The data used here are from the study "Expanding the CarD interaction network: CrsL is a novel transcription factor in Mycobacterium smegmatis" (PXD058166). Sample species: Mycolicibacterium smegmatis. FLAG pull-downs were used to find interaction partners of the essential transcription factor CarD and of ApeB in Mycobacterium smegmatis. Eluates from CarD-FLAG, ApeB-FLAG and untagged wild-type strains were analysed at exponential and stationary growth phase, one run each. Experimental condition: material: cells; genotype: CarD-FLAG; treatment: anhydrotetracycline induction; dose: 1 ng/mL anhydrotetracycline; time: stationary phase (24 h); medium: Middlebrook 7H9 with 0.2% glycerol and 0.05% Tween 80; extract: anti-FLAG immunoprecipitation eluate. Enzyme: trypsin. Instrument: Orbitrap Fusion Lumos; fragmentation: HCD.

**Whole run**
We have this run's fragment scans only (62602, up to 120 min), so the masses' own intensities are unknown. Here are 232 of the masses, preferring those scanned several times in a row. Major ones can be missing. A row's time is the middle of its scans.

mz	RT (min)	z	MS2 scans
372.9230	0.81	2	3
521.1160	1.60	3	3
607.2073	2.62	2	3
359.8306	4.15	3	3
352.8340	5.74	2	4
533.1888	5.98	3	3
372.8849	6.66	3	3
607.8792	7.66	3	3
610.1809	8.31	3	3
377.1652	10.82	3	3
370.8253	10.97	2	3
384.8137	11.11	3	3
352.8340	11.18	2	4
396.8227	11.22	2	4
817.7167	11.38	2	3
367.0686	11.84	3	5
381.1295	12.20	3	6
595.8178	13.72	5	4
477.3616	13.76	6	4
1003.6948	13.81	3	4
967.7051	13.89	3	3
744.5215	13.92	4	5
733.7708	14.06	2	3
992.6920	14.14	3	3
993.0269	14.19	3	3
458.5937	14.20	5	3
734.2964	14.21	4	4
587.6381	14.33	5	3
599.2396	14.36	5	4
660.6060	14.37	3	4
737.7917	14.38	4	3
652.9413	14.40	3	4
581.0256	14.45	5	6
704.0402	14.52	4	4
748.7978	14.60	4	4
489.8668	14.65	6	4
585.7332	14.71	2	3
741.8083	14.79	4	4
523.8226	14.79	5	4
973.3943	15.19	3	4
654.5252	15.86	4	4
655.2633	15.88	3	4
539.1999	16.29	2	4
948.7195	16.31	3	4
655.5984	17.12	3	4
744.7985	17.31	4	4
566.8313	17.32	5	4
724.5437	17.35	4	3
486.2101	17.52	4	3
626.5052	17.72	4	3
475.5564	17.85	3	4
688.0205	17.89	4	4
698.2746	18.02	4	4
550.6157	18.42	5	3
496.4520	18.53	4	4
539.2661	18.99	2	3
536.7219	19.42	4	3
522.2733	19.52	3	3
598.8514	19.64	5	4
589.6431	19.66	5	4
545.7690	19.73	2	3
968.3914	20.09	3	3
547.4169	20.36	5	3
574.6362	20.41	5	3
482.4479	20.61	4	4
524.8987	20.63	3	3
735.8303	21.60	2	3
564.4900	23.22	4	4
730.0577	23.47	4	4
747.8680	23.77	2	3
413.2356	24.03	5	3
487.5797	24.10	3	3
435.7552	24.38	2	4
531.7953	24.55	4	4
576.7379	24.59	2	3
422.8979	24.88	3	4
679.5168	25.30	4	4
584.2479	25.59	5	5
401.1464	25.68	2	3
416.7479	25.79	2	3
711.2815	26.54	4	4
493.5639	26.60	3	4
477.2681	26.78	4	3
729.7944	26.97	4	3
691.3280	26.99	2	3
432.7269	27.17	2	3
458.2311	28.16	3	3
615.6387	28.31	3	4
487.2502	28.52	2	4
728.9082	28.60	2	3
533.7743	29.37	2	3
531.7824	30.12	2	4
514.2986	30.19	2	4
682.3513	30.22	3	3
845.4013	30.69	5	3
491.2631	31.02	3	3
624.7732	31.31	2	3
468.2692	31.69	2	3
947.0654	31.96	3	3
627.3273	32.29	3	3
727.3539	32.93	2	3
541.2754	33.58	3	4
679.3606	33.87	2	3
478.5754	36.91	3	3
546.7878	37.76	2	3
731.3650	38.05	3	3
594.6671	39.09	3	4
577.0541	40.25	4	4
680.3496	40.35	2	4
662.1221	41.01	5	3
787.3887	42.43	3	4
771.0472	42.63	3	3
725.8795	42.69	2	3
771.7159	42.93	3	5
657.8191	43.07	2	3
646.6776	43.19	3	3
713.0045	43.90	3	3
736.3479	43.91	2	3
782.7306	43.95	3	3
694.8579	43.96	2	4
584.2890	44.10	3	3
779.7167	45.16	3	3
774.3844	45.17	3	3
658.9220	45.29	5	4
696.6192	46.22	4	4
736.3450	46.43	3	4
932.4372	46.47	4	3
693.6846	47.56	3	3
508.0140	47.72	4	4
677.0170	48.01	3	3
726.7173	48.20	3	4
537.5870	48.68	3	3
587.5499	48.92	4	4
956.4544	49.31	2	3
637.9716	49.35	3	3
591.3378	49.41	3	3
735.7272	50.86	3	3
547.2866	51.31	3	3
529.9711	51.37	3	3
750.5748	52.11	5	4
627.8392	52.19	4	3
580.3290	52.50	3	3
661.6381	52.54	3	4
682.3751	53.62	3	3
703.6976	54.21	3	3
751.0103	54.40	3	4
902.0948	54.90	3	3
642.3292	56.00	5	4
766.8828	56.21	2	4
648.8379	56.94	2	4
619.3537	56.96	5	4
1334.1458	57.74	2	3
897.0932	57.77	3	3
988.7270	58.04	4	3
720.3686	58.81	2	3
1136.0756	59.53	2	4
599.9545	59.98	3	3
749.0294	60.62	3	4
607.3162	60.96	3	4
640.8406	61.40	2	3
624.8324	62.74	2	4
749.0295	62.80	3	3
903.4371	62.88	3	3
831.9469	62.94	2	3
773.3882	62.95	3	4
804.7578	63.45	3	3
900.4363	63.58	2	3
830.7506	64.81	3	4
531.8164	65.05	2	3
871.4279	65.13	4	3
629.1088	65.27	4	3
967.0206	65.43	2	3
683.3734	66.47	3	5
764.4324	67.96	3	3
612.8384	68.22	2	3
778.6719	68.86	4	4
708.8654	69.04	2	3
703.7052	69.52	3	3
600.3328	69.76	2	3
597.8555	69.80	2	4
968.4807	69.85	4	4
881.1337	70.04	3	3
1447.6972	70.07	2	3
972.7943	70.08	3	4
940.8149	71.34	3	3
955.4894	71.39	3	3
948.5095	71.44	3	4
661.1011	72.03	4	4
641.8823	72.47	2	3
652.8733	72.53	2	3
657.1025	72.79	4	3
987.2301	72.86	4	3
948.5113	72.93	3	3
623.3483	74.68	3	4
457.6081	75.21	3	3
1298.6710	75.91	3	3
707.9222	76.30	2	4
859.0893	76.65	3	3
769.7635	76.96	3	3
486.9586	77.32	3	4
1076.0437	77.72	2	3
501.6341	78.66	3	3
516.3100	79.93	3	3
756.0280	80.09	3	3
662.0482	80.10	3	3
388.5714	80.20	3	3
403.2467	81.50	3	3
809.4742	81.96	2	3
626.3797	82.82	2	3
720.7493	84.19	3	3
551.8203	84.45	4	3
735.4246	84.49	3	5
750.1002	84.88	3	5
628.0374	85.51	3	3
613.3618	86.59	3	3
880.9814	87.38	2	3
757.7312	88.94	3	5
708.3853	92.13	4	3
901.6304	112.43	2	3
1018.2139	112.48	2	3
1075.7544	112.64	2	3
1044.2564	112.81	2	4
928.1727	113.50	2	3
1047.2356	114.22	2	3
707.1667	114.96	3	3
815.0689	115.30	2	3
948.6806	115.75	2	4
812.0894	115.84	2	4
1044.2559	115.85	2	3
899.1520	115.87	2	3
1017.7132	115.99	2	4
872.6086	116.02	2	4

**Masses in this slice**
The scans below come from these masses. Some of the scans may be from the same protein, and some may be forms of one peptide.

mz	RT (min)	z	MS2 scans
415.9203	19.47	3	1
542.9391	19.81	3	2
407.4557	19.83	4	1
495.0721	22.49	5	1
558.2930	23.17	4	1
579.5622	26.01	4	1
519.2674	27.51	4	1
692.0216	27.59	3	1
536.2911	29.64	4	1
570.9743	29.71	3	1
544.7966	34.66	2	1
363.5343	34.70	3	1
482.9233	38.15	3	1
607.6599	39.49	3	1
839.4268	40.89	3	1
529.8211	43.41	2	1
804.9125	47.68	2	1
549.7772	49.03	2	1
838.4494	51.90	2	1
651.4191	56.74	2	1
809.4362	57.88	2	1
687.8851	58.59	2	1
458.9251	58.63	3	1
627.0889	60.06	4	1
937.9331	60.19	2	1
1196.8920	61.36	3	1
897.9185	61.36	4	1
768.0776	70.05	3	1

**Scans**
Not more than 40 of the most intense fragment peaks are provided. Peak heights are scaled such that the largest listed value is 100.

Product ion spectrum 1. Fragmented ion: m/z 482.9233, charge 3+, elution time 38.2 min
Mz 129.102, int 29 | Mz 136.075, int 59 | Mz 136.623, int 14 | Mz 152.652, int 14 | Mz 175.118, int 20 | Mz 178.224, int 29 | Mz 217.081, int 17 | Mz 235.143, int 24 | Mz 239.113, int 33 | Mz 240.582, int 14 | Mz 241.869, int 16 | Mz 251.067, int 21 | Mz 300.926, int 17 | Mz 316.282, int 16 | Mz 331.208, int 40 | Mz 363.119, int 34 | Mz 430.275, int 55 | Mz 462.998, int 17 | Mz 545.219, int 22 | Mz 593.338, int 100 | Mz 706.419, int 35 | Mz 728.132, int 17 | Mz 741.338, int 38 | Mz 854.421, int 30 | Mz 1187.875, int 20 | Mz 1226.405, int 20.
Peptide call: DEGKDPVLYVVGR
Certainty: 99%
Could also be: -
Peaks accounted for: immonium Y (136.08), y1 (175.12), a2 (217.08), y3 (331.21), y4 (430.28), b5 (545.22), y5 (593.34), y6 (706.42), b7 (741.34), b8 (854.42)

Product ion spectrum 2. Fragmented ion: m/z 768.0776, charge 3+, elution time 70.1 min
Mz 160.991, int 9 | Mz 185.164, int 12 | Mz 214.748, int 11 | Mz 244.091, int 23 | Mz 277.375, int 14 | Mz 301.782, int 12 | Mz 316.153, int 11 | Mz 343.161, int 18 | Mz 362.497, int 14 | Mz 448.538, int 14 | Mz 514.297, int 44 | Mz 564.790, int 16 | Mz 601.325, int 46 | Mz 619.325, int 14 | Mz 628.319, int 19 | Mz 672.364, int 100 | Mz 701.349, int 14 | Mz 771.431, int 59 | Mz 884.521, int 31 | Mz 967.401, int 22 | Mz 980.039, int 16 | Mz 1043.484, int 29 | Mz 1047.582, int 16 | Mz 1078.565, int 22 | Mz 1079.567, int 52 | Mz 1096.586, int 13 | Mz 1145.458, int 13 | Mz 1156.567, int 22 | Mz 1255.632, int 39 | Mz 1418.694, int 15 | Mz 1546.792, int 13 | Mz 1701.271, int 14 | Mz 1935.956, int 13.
Peptide call: SAADWLAGRDIVYLVASPLER
Certainty: 90%
Could also be: -
Peaks accounted for: y4 (514.30), y5 (601.33), b12-18^2 (619.33), b12^2 (628.32), y6 (672.36), b13-17^2 (701.35), y7 (771.43), y8 (884.52), b10 (1043.48), y9 (1047.58), b11 (1156.57), b12 (1255.63), b13 (1418.69)

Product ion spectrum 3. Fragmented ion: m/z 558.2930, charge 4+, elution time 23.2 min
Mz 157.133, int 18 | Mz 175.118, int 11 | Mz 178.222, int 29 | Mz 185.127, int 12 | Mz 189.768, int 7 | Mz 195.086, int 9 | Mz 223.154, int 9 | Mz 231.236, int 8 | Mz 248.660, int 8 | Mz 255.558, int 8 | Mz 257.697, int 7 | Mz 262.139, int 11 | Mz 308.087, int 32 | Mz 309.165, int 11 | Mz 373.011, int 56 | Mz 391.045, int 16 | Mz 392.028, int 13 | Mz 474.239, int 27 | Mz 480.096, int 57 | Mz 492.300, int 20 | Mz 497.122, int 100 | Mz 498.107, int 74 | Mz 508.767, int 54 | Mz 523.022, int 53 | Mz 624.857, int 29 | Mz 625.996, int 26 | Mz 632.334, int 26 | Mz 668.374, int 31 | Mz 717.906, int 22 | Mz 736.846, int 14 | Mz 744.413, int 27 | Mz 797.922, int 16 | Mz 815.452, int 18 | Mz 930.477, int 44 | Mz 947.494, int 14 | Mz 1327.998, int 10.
Peptide call: AAGHEAVC[Carbamidomethyl]VSHQLPVETLRR
Certainty: 90%
Could also be: -
Peaks accounted for: y1 (175.12), y8^2 (492.30), y10^2 (624.86), y11^2 (668.37), y12^2 (717.91), y13^2 (797.92), y16^2 (947.49)

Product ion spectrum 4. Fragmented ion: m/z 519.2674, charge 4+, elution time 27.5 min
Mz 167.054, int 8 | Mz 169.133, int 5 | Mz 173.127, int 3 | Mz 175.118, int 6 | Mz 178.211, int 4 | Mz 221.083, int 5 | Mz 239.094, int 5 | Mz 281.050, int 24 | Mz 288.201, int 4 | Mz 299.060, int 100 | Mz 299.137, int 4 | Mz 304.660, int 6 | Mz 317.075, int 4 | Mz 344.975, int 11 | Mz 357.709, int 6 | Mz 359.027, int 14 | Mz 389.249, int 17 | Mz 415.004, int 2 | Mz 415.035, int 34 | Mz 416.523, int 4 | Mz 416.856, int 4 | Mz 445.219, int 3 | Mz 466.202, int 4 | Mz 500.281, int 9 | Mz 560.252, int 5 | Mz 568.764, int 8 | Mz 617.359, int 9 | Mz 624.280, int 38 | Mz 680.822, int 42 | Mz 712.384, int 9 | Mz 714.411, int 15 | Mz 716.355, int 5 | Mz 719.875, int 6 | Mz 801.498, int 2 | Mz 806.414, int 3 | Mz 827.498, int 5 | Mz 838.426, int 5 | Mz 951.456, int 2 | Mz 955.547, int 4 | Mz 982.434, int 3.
Peptide call: AAGHEAVC[Carbamidomethyl]VSHQLPVETLR
Certainty: 99%
Could also be: -
Peaks accounted for: y1 (175.12), y2 (288.20), y6^2 (357.71), y3 (389.25), b12^3 (416.52), b12^3+i (416.86), b5 (466.20), y4-18 (500.28), b11^2 (560.25), y5 (617.36), b12^2 (624.28), b13^2 (680.82), y6 (714.41), y12^2 (719.88), y7 (827.50), y8 (955.55), b10 (982.43)

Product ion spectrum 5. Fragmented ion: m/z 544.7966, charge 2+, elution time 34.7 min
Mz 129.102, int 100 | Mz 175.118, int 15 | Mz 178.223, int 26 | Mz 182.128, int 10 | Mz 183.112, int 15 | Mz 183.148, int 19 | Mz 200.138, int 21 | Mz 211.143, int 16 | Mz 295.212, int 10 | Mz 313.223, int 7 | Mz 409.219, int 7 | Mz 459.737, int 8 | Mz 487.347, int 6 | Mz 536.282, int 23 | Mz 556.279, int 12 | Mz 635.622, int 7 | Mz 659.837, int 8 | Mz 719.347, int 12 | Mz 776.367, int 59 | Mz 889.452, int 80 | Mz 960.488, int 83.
Peptide call: KALGYFSFR
Certainty: 99%
Could also be: -
Peaks accounted for: y1 (175.12), b2-18 (182.13), b2-17 (183.11), b2 (200.14), b3-18 (295.21), b3 (313.22), y3 (409.22), prec-17^2 (536.28), y4 (556.28), y5 (719.35), y6 (776.37), y7 (889.45), y8 (960.49)

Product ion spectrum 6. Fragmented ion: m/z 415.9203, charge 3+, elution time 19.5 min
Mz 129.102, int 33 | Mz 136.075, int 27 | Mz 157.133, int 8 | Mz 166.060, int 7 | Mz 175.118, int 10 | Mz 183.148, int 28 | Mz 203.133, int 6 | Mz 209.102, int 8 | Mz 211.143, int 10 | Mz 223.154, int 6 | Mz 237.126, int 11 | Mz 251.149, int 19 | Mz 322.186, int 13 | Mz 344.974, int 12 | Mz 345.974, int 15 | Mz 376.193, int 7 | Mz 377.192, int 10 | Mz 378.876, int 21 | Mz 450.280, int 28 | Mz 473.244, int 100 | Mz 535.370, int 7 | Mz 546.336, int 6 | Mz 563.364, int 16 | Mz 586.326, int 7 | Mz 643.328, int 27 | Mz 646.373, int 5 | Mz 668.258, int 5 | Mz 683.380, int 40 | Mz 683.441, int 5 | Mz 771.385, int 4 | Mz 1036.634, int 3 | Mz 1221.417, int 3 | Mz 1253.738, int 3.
Peptide call: KLAHLPLPNSR
Certainty: 99%
Could also be: -
Peaks accounted for: y1 (175.12), int(LP-28) (183.15), int(AH) (209.10), int(LP) (211.14), int(HL-28) (223.15), y4^2 (237.13), int(HL) (251.15), int(LAH) (322.19), y3 (376.19), b4 (450.28), y4 (473.24), a5 (535.37), b5-17 (546.34), b5 (563.36), y5 (586.33), y6 (683.38)

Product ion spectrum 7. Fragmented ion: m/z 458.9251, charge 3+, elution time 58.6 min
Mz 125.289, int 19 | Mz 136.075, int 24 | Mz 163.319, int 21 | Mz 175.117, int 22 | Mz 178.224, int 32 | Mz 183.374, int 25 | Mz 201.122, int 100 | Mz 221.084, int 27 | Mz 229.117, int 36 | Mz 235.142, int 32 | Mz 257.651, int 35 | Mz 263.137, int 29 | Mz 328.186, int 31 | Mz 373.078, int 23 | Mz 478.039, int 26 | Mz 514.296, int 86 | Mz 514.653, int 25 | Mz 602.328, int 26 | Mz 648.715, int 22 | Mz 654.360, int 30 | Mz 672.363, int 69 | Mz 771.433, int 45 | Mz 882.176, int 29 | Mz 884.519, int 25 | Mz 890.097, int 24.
Compared with scan 2, the neutral mass is about 927.46 Da lighter. Recurring here: scan 2's y4, y6, y7 and y8. Shifted by that mass: scan 2's b11 to 229.12 (b2 here).
Peptide call: DIVYLVASPLER
Certainty: 99%
Could also be: -
Peaks accounted for: immonium Y (136.08), y1 (175.12), a2 (201.12), b2 (229.12), int(VY-28) (235.14), y4^2 (257.65), int(VY) (263.14), b3 (328.19), y4 (514.30), y6-18 (654.36), y6 (672.36), y7 (771.43), y8 (884.52)

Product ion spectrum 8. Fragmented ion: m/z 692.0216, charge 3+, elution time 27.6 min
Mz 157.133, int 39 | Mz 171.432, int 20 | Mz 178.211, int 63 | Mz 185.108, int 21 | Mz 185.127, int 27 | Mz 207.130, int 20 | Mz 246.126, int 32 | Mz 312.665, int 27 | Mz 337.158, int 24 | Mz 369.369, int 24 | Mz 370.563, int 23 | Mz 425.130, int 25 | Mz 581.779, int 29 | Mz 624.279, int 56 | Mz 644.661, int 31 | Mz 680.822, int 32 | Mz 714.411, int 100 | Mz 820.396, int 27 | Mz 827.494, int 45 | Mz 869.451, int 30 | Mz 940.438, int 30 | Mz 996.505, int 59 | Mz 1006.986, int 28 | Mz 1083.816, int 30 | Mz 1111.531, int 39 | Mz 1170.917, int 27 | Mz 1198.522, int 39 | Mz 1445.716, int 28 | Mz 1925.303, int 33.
Same neutral mass as scan 4, at another charge and at about the same time. Recurring here: that scan's b12^2, b13^2, y6 and y7.
Peptide call: AAGHEAVC[Carbamidomethyl]VSHQLPVETLR
Certainty: 60%
Could also be: -
Peaks accounted for: b4 (337.16), b12^2 (624.28), y17^3 (644.66), b13^2 (680.82), y6 (714.41), y7 (827.49), y15^2 (869.45)

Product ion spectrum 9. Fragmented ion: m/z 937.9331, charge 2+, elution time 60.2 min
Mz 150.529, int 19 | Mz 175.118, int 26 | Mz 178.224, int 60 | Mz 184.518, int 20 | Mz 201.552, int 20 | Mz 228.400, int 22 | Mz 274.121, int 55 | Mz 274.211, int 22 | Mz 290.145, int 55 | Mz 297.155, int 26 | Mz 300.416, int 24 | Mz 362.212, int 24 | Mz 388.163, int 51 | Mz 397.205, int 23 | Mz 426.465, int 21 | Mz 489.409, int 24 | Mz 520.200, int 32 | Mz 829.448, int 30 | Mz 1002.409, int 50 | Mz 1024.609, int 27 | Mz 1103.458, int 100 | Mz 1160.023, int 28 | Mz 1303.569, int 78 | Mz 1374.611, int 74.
Peptide call: LC[Carbamidomethyl]NLASITSFTFDDDR
Certainty: 99%
Could also be: -
Peaks accounted for: y1 (175.12), b2 (274.12), y2 (290.15), b3 (388.16), y4 (520.20), y8 (1002.41), y9 (1103.46), y11 (1303.57), y12 (1374.61)

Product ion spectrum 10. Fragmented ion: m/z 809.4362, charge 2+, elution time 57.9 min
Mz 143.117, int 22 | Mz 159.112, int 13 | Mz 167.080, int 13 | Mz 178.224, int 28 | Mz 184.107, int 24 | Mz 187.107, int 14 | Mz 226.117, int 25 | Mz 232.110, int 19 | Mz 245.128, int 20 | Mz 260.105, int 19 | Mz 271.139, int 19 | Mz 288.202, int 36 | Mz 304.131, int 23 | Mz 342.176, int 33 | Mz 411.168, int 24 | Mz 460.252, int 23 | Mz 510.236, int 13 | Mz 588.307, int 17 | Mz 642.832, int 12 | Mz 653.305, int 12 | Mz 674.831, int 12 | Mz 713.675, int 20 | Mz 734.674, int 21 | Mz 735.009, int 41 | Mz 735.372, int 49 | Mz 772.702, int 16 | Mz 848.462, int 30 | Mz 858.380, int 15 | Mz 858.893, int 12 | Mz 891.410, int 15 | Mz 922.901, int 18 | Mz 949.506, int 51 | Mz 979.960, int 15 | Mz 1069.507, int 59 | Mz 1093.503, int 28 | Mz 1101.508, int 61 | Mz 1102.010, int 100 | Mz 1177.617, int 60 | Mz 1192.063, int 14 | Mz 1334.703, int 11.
Peptide call: AVNGVDLTLFQGDLR
Certainty: 99%
Could also be: -
Peaks accounted for: a2 (143.12), int(VNG) (271.14), y2 (288.20), b4 (342.18), y4 (460.25), y5 (588.31), y6 (735.37), y7 (848.46), y8 (949.51), y10 (1177.62)

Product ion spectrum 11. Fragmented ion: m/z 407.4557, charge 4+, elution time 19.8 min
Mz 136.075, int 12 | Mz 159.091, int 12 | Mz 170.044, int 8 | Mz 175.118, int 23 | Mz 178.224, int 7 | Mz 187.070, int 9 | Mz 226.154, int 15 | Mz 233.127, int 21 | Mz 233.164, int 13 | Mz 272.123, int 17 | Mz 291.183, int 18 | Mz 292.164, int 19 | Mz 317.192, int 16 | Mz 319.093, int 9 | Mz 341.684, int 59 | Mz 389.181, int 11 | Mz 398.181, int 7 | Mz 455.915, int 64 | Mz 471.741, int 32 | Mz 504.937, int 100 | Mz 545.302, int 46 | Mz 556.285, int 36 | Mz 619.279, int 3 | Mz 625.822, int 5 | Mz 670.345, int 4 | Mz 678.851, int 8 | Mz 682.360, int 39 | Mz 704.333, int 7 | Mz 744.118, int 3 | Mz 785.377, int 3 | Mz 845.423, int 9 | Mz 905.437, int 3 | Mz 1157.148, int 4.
Peptide call: KPSWGEPYHEVAAR
Certainty: 99%
Could also be: -
Peaks accounted for: immonium Y (136.08), immonium W (159.09), y1 (175.12), int(GE) (187.07), b2 (226.15), y3 (317.19), y6^2 (341.68), int(PYH) (398.18), y8^2 (471.74), y5 (545.30), b5 (556.29), y6 (682.36), y7 (845.42)

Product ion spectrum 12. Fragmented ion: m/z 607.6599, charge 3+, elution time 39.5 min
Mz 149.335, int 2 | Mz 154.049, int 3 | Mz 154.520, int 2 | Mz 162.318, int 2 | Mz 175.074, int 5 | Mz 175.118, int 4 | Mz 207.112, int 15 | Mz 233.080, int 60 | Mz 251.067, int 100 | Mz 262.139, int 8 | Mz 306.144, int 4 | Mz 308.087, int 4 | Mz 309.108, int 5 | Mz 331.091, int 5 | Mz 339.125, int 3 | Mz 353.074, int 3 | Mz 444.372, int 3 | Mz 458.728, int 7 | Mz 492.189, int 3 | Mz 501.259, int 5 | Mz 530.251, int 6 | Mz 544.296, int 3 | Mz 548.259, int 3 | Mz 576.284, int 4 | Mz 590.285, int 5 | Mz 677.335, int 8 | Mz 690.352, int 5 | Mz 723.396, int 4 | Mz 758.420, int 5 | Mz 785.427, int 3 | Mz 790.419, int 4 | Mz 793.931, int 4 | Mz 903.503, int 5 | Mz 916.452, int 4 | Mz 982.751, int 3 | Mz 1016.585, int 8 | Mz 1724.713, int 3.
Peptide call: YAAATNGGVLLITHYTR
Certainty: 99%
Could also be: -
Peaks accounted for: y1 (175.12), a2 (207.11), b3 (306.14), y4 (576.28), y5 (677.34), y14^2 (758.42), y15-17^2 (785.43), y6 (790.42), y15^2 (793.93), y7 (903.50), y8 (1016.59)

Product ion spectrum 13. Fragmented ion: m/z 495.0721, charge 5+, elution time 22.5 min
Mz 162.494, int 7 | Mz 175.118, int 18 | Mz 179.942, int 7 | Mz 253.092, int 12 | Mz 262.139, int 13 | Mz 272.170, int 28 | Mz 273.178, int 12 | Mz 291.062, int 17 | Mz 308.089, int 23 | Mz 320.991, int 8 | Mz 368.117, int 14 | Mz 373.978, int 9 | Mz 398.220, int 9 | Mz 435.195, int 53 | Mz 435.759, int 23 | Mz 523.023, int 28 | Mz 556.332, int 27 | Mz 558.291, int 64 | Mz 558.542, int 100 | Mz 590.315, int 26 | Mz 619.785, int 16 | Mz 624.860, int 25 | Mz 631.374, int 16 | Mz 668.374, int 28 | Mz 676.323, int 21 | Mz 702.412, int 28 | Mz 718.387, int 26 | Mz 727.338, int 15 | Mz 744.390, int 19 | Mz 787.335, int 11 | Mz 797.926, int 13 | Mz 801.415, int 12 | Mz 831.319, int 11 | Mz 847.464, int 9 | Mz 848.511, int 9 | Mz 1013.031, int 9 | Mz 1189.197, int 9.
Relative to scan 3, this peptide measures about 241.18 Da heavier. Recurring here: scan 3's y1, y10^2, y11^2 and y13^2.
Peptide call: LKAAGHEAVC[Carbamidomethyl]VSHQLPVETLRR
Certainty: 90%
Could also be: -
Peaks accounted for: y1 (175.12), y4^2 (273.18), y7^2 (435.76), y9^2 (556.33), y10^2 (624.86), y11^2 (668.37), y13^2 (797.93), b15^2 (801.42), y14^2 (847.46)

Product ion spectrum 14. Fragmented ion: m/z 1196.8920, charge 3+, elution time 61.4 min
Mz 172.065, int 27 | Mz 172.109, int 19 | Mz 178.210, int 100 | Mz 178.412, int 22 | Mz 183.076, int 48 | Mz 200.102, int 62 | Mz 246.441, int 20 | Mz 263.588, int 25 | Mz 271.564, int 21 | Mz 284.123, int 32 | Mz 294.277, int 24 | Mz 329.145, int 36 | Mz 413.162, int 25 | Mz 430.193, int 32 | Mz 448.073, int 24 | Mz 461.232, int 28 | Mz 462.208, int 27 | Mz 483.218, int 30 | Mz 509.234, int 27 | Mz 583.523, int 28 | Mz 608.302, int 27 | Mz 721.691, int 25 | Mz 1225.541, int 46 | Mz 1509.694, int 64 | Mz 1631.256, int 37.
Peptide call: AQETAAPIAESHGLSIDTDDDLIESWNTFEGQK
Certainty: 60%
Could also be: -
Peaks accounted for: a2 (172.11), b2-17 (183.08), b2 (200.10), b3 (329.15), b4-17 (413.16), b4 (430.19), y4 (461.23), b5-18 (483.22), y5 (608.30), y10 (1225.54)

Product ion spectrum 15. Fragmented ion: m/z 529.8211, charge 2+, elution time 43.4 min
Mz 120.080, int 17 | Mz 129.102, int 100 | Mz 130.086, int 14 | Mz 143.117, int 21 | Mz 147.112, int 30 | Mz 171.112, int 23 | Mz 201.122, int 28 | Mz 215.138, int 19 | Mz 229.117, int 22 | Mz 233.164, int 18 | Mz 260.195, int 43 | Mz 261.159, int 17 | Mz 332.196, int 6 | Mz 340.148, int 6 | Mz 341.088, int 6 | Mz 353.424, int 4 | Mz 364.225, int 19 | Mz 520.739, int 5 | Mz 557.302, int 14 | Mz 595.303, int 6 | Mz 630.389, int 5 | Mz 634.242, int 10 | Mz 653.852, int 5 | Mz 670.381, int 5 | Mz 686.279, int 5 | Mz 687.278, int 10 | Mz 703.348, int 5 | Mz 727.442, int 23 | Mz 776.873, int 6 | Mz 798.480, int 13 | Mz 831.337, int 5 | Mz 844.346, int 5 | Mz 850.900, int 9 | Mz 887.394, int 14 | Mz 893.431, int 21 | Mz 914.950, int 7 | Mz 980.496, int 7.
Peptide call: LFAPTVAALR
Certainty: 65%
Could also be: -
Peaks accounted for: immonium F (120.08), a2 (233.16), b2 (261.16), b3 (332.20), y7^2 (364.23), y6 (630.39), y7 (727.44), y8 (798.48)

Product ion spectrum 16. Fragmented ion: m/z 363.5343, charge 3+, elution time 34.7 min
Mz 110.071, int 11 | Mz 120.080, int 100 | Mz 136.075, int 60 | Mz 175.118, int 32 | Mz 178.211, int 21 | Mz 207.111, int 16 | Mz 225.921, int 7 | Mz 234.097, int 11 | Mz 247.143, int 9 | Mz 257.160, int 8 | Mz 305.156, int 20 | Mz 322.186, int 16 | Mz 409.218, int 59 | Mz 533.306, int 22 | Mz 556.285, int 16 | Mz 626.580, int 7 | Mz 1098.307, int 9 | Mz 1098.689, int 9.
Same neutral mass as scan 5, in a different charge state and at about the same time. The peaks in common include that scan's y1, y3 and y4.
Peptide call: KALGYFSFR
Certainty: 98%
Could also be: -
Peaks accounted for: immonium F (120.08), immonium Y (136.08), y1 (175.12), y2-17 (305.16), y2 (322.19), y3 (409.22), b5 (533.31), y4 (556.29)

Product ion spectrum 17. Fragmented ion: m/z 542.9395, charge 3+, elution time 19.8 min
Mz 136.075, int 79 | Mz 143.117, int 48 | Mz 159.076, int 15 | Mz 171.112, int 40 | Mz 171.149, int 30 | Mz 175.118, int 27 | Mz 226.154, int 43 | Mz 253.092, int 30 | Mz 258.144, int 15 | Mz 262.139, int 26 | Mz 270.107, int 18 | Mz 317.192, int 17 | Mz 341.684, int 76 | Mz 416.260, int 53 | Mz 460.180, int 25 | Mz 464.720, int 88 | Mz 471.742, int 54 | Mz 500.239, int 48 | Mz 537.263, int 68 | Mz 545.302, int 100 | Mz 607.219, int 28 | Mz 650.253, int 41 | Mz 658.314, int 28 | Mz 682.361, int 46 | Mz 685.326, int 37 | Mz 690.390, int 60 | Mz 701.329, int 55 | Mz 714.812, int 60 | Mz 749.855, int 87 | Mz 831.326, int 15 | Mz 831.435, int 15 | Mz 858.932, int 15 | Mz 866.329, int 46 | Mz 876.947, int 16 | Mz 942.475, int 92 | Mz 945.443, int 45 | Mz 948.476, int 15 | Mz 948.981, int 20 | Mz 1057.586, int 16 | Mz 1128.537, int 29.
The same neutral mass as scan 11, at another charge and at about the same time. The peaks in common include scan 11's b2, y1, y3, y5, y6, y6^2 and y8^2.
Peptide call: KPSWGEPYHEVAAR
Certainty: 99%
Could also be: -
Peaks accounted for: immonium Y (136.08), int(VA-28) (143.12), int(VA) (171.11), y1 (175.12), b2 (226.15), y3 (317.19), y6^2 (341.68), y4 (416.26), int(SWGE) (460.18), y8^2 (471.74), y13^3 (500.24), prec-17^3 (537.26), y5 (545.30), y6 (682.36), b6 (685.33), y12^2 (701.33), y13^2 (749.86), y8 (942.48), b8 (945.44), y10 (1128.54)

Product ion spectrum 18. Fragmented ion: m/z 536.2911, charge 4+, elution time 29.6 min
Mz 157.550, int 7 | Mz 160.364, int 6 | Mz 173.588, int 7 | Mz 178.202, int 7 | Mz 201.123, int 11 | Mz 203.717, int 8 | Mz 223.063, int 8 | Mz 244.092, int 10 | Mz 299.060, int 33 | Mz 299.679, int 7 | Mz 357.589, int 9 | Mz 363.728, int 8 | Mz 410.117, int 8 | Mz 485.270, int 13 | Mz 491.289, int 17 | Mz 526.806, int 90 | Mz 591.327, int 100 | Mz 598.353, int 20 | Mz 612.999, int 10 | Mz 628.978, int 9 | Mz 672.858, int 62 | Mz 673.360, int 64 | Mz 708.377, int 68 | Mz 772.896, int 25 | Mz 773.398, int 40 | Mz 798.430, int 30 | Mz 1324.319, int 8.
Peptide call: KLDQIEAYEAARPAWKPR
Certainty: 90%
Could also be: -
Peaks accounted for: int(DQ) (244.09), b5^2 (299.68), b4 (485.27), y8^2 (491.29), y9^2 (526.81), y10^2 (591.33), b5 (598.35), y11^2 (672.86), y11^2+i (673.36), y12^2 (708.38), y13^2 (772.90), y13^2+i (773.40), b7 (798.43)

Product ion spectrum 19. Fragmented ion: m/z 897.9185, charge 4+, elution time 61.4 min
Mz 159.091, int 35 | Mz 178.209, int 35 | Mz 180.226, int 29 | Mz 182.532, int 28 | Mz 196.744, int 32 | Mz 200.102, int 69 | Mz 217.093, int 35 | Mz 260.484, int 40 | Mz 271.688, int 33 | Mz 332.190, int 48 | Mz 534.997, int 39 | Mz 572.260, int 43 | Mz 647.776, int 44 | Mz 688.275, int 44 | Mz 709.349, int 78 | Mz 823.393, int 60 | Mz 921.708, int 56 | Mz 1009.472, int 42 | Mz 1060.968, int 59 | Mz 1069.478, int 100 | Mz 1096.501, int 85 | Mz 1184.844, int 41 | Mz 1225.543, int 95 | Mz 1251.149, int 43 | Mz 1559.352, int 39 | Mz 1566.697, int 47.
Peptide call: AQETAAPIAESHGLSIDTDDDLIESWNTFEGQK
Certainty: 90%
Could also be: -
Peaks accounted for: immonium W (159.09), b2 (200.10), y3 (332.19), b6 (572.26), y6 (709.35), y7 (823.39), y8 (1009.47), b21-17^2 (1060.97), b21^2 (1069.48), y9 (1096.50), y10 (1225.54)

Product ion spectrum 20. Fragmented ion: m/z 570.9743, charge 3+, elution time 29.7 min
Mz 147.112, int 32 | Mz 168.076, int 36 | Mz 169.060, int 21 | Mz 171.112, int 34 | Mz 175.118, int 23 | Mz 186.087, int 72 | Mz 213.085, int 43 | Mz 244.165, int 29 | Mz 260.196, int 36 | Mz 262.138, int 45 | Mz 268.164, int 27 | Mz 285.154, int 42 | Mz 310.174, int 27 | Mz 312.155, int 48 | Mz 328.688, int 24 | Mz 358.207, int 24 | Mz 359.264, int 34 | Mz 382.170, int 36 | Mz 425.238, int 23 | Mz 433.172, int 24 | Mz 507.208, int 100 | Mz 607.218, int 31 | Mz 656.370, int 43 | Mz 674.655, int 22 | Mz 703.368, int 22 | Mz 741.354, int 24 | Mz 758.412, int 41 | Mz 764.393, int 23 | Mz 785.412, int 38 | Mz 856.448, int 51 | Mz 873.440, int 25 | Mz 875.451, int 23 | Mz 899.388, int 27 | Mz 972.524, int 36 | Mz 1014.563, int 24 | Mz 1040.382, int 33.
Peptide call: GQVIAEGTVAEVQANPK
Certainty: 99%
Could also be: -
Peaks accounted for: y1 (147.11), b2-18 (168.08), b2-17 (169.06), b2 (186.09), y2 (244.17), b3 (285.15), y6^2 (328.69), y3 (358.21), y6 (656.37), y7 (785.41), y8 (856.45)

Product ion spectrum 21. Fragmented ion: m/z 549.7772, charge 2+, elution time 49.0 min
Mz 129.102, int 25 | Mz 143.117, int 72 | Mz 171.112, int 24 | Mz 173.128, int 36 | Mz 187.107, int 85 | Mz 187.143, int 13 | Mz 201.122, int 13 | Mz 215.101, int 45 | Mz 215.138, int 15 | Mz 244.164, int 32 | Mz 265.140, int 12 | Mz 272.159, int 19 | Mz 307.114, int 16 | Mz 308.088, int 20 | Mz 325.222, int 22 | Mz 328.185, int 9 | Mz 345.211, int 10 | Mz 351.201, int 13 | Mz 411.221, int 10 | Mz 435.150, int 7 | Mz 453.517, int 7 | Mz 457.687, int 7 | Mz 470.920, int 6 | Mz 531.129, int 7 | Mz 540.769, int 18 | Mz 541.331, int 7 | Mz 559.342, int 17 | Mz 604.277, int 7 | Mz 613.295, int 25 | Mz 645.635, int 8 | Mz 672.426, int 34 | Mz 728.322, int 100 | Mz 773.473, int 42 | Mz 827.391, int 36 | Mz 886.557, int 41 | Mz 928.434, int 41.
Peptide call: GLTVDFDGFK
Certainty: 99%
Could also be: -
Peaks accounted for: y1-18 (129.10), a2 (143.12), b2 (171.11), int(TV-28) (173.13), int(VD-28) (187.11), int(LT-28) (187.14), int(TV) (201.12), int(VD) (215.10), int(LT) (215.14), a3 (244.16), b3 (272.16), y3 (351.20), int(DFDG) (435.15), prec-18^2 (540.77), y5 (613.30), y6 (728.32), y7 (827.39), y8 (928.43)

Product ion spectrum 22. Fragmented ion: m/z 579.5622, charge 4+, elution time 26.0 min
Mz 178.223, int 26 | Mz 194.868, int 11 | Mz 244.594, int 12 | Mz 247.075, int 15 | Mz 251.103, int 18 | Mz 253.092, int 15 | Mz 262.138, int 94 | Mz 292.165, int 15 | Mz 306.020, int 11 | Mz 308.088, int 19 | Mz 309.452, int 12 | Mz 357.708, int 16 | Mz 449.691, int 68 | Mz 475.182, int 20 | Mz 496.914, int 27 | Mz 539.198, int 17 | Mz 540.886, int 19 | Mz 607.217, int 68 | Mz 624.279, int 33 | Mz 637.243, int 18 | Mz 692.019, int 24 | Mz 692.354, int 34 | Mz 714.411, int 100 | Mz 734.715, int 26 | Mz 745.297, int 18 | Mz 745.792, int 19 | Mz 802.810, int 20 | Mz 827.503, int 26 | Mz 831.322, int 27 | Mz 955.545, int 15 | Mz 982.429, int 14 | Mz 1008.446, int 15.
Compared with scan 4, this peptide measures about 241.18 Da heavier. Shared peaks include scan 4's y6, y6^2 and y8. Moved by the same mass, divided by the ion's charge: scan 4's b12^3 to 496.91 (b14^3 here).
Peptide call: LKAAGHEAVC[Carbamidomethyl]VSHQLPVETLR
Certainty: 90%
Could also be: -
Peaks accounted for: y6^2 (357.71), b14^3 (496.91), y19^3 (692.02), y19^3+i (692.35), y6 (714.41), y20^3 (734.72), y8 (955.55)

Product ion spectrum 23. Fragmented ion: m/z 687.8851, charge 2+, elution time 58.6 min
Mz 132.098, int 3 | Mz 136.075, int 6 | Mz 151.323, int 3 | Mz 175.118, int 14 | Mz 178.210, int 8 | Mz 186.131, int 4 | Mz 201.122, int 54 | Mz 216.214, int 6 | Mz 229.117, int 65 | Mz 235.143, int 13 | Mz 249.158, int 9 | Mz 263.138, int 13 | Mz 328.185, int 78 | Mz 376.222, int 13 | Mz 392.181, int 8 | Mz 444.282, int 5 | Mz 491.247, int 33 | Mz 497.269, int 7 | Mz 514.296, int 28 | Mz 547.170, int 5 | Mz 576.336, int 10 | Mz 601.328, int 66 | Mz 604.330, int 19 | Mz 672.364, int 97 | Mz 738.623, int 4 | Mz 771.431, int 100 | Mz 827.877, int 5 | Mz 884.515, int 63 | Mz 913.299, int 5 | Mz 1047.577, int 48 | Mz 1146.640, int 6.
The same neutral mass as scan 7, at another charge and at about the same time. Shared peaks include scan 7's b2, b3, y1, y4, y6, y7 and y8.
Peptide call: DIVYLVASPLER
Certainty: 99%
Could also be: -
Peaks accounted for: immonium Y (136.08), y1 (175.12), a2 (201.12), b2 (229.12), int(VY-28) (235.14), int(VY) (263.14), b3 (328.19), int(IVY) (376.22), b4 (491.25), y4-17 (497.27), y4 (514.30), a5 (576.34), y5 (601.33), b5 (604.33), y6 (672.36), y7 (771.43), y8 (884.52), y9 (1047.58), y10 (1146.64)

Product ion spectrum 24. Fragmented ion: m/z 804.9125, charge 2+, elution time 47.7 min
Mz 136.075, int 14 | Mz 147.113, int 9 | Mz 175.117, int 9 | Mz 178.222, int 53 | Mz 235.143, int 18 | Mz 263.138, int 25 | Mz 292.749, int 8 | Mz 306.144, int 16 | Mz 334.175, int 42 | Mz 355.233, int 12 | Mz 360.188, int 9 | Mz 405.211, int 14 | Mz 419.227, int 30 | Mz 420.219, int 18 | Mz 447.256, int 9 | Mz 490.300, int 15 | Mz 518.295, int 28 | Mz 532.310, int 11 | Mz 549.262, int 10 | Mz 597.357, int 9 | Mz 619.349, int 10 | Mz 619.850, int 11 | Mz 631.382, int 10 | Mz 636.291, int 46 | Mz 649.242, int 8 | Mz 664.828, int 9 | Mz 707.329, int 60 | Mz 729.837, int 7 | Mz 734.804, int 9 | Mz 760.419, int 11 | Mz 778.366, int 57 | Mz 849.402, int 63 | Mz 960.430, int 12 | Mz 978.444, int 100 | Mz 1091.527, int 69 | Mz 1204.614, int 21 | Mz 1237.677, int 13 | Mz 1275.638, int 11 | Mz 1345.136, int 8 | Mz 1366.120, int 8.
Peptide call: VYAALLEAAASESASR
Certainty: 99%
Could also be: -
Peaks accounted for: immonium Y (136.08), y1 (175.12), a2 (235.14), b2 (263.14), int(YAA) (306.14), b3 (334.18), b4 (405.21), int(YAAL) (419.23), y4 (420.22), a5 (490.30), b5 (518.30), y5 (549.26), b6 (631.38), y6 (636.29), y7 (707.33), b7 (760.42), y8 (778.37), y9 (849.40), y10-18 (960.43), y10 (978.44), y11 (1091.53), y12 (1204.61), y13 (1275.64)

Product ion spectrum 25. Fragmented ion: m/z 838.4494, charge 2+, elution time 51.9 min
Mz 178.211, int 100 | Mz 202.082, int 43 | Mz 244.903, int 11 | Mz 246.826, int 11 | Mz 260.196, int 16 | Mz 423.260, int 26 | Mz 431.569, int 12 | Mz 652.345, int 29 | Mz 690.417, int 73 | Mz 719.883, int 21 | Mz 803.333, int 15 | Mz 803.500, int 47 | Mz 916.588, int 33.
Peptide call: SNVDTDQIIPAVYLK
Certainty: 90%
Could also be: -
Peaks accounted for: b2 (202.08), y2 (260.20), y3 (423.26), y6 (690.42), y7 (803.50), y8 (916.59)

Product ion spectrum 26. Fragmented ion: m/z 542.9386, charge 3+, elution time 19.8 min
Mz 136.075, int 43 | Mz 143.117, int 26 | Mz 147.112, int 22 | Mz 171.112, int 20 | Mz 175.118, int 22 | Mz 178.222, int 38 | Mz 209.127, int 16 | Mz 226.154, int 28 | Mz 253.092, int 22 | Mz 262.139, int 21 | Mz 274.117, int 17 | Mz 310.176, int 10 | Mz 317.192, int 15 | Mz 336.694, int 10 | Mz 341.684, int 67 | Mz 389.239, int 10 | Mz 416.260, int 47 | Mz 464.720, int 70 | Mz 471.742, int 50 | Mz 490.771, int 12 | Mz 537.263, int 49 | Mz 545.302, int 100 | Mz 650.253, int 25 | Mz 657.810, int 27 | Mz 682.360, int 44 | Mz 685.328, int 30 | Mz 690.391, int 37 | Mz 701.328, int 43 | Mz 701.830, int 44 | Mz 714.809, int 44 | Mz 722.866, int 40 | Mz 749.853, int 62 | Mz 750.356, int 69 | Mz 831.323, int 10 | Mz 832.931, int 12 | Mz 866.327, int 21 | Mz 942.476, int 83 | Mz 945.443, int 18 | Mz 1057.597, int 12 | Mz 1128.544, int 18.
The same neutral mass as scan 11, in a different charge state and at about the same time. Recurring here: that scan's b2, y1, y3, y5, y6, y6^2 and y8^2.
Peptide call: KPSWGEPYHEVAAR
Certainty: 99%
Could also be: -
Peaks accounted for: immonium Y (136.08), int(VA-28) (143.12), int(VA) (171.11), y1 (175.12), b2-17 (209.13), b2 (226.15), int(SW) (274.12), y3 (317.19), y6^2 (341.68), y4 (416.26), y8^2 (471.74), prec-17^3 (537.26), y5 (545.30), y11^2 (657.81), y6 (682.36), b6 (685.33), y12^2 (701.33), y12^2+i (701.83), y13^2 (749.85), y13^2+i (750.36), y8 (942.48), b8 (945.44), y10 (1128.54)

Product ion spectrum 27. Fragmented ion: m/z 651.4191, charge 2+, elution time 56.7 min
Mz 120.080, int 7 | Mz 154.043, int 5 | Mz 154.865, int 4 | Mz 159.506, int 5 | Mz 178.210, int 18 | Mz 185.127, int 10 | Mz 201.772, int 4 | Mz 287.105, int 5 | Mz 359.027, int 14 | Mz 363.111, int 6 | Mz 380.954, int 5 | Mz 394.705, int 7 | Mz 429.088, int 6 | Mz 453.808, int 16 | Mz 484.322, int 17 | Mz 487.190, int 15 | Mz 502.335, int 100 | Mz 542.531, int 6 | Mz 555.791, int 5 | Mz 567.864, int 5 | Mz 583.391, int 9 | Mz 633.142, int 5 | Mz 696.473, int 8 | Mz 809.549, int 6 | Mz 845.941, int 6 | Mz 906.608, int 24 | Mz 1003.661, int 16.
Peptide call: LANPPLLVPVLR
Certainty: 99%
Could also be: -
Peaks accounted for: b2 (185.13), y8^2 (453.81), y4 (484.32), y9^2 (502.34), y5 (583.39), y6 (696.47), y8 (906.61), y9 (1003.66)

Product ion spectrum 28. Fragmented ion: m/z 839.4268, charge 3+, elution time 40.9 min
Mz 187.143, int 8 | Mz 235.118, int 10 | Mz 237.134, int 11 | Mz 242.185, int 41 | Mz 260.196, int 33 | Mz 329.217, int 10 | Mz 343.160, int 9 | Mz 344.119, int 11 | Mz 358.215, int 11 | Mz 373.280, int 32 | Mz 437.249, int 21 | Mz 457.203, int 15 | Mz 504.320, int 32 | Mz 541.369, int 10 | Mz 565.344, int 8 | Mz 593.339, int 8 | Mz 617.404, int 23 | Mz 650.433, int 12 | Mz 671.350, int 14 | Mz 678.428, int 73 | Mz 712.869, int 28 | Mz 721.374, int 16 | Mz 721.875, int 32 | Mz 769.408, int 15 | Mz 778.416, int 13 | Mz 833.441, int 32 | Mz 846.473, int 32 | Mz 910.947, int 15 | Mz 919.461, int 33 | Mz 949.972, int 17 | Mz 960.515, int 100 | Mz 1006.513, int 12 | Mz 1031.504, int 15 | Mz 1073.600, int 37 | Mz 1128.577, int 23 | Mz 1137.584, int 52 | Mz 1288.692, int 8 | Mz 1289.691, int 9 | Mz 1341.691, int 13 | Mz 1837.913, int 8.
Peptide call: no confident match

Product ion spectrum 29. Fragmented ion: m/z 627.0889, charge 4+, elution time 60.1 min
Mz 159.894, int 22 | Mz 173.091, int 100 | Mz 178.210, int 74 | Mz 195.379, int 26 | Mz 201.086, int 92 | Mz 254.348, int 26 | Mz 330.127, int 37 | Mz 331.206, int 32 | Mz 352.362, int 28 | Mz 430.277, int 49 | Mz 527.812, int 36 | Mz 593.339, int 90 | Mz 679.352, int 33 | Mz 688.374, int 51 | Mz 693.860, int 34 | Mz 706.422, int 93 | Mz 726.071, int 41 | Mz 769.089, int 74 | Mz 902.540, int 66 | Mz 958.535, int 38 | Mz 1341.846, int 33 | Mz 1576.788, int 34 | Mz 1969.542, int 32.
Against scan 1, the neutral mass is about 1058.58 Da heavier. Recurring here: scan 1's y3, y4, y5 and y6.
Peptide call: AEELFSLLRDEGKDPVLYVVGR
Certainty: 90%
Could also be: -
Peaks accounted for: a2 (173.09), b2 (201.09), b3 (330.13), y3 (331.21), y4 (430.28), y5 (593.34), y18^3 (688.37), y6 (706.42), y19^3 (726.07), y20^3 (769.09), y8 (902.54), y17^2 (958.54)

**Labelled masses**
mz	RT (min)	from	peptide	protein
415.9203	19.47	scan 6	KLAHLPLPNSR	Phosphoglycerate mutase (I7G4H8)
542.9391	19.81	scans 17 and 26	KPSWGEPYHEVAAR	Phosphoglycerate mutase (I7G4H8)
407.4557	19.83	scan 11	KPSWGEPYHEVAAR	Phosphoglycerate mutase (I7G4H8)
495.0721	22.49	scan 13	LKAAGHEAVC[Carbamidomethyl]VSHQLPVETLRR	Phosphoglycerate mutase (I7G4H8)
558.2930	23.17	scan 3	AAGHEAVC[Carbamidomethyl]VSHQLPVETLRR	Phosphoglycerate mutase (I7G4H8)
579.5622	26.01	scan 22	LKAAGHEAVC[Carbamidomethyl]VSHQLPVETLR	Phosphoglycerate mutase (I7G4H8)
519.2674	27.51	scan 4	AAGHEAVC[Carbamidomethyl]VSHQLPVETLR	Phosphoglycerate mutase (I7G4H8)
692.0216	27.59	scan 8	AAGHEAVC[Carbamidomethyl]VSHQLPVETLR (uncertain)	Phosphoglycerate mutase (I7G4H8), if the peptide is right
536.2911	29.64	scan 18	KLDQIEAYEAARPAWKPR	leuD
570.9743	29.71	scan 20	GQVIAEGTVAEVQANPK	ABC transporter ATP-binding protein (A0QWL0)
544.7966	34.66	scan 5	KALGYFSFR	atpG
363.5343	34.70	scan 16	KALGYFSFR	atpG
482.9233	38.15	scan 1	DEGKDPVLYVVGR	atpG
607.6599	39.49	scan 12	YAAATNGGVLLITHYTR	sufC
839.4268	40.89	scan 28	not assigned	-
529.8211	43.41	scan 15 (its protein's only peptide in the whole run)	LFAPTVAALR (uncertain)	ABC transporter, permease protein (A0QPX2), if the peptide is right (rests on one peptide)
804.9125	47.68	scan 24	VYAALLEAAASESASR	atpG
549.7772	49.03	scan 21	GLTVDFDGFK	ABC transporter ATP-binding protein (A0QWL0)
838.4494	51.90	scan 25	SNVDTDQIIPAVYLK	leuD
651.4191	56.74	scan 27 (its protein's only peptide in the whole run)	LANPPLLVPVLR	upp (rests on one peptide)
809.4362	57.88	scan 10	AVNGVDLTLFQGDLR	ABC transporter ATP-binding protein (A0QWL0)
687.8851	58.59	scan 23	DIVYLVASPLER	Phosphoglycerate mutase (I7G4H8)
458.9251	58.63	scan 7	DIVYLVASPLER	Phosphoglycerate mutase (I7G4H8)
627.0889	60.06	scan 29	AEELFSLLRDEGKDPVLYVVGR	atpG
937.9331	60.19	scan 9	LC[Carbamidomethyl]NLASITSFTFDDDR	Phosphoglycerate mutase (I7G4H8)
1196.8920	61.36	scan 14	AQETAAPIAESHGLSIDTDDDLIESWNTFEGQK (uncertain)	Phosphoglycerate mutase (I7G4H8), if the peptide is right
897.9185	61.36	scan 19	AQETAAPIAESHGLSIDTDDDLIESWNTFEGQK	Phosphoglycerate mutase (I7G4H8)
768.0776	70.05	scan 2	SAADWLAGRDIVYLVASPLER	Phosphoglycerate mutase (I7G4H8)

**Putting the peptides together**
- Scans 1, 5, 16, 24 and 29: 4 peptides of ATP synthase gamma chain (atpG, A0R201). These scans cover residues 100-130 and 244-259 of its 307 residues.
- Scans 2, 3, 4, 6, 7, 9, 11, 13, 17, 19, 22, 23 and 26: 10 peptides of Phosphoglycerate mutase (MSMEI_0944, I7G4H8). These scans cover residues 39-92, 114-127, 137-158 and 164-190 of its 202 residues. Scans 8 and 14 may belong here too.
- Scans 10, 20 and 21: 3 peptides of ABC transporter ATP-binding protein (MSMEG_2979, A0QWL0). These scans cover residues 29-53 and 237-253 of its 270 residues.
- Scans 18 and 25: 2 peptides of 3-isopropylmalate dehydratase small subunit (leuD, A0QUZ0). These scans cover residues 17-31 and 176-193 of its 197 residues.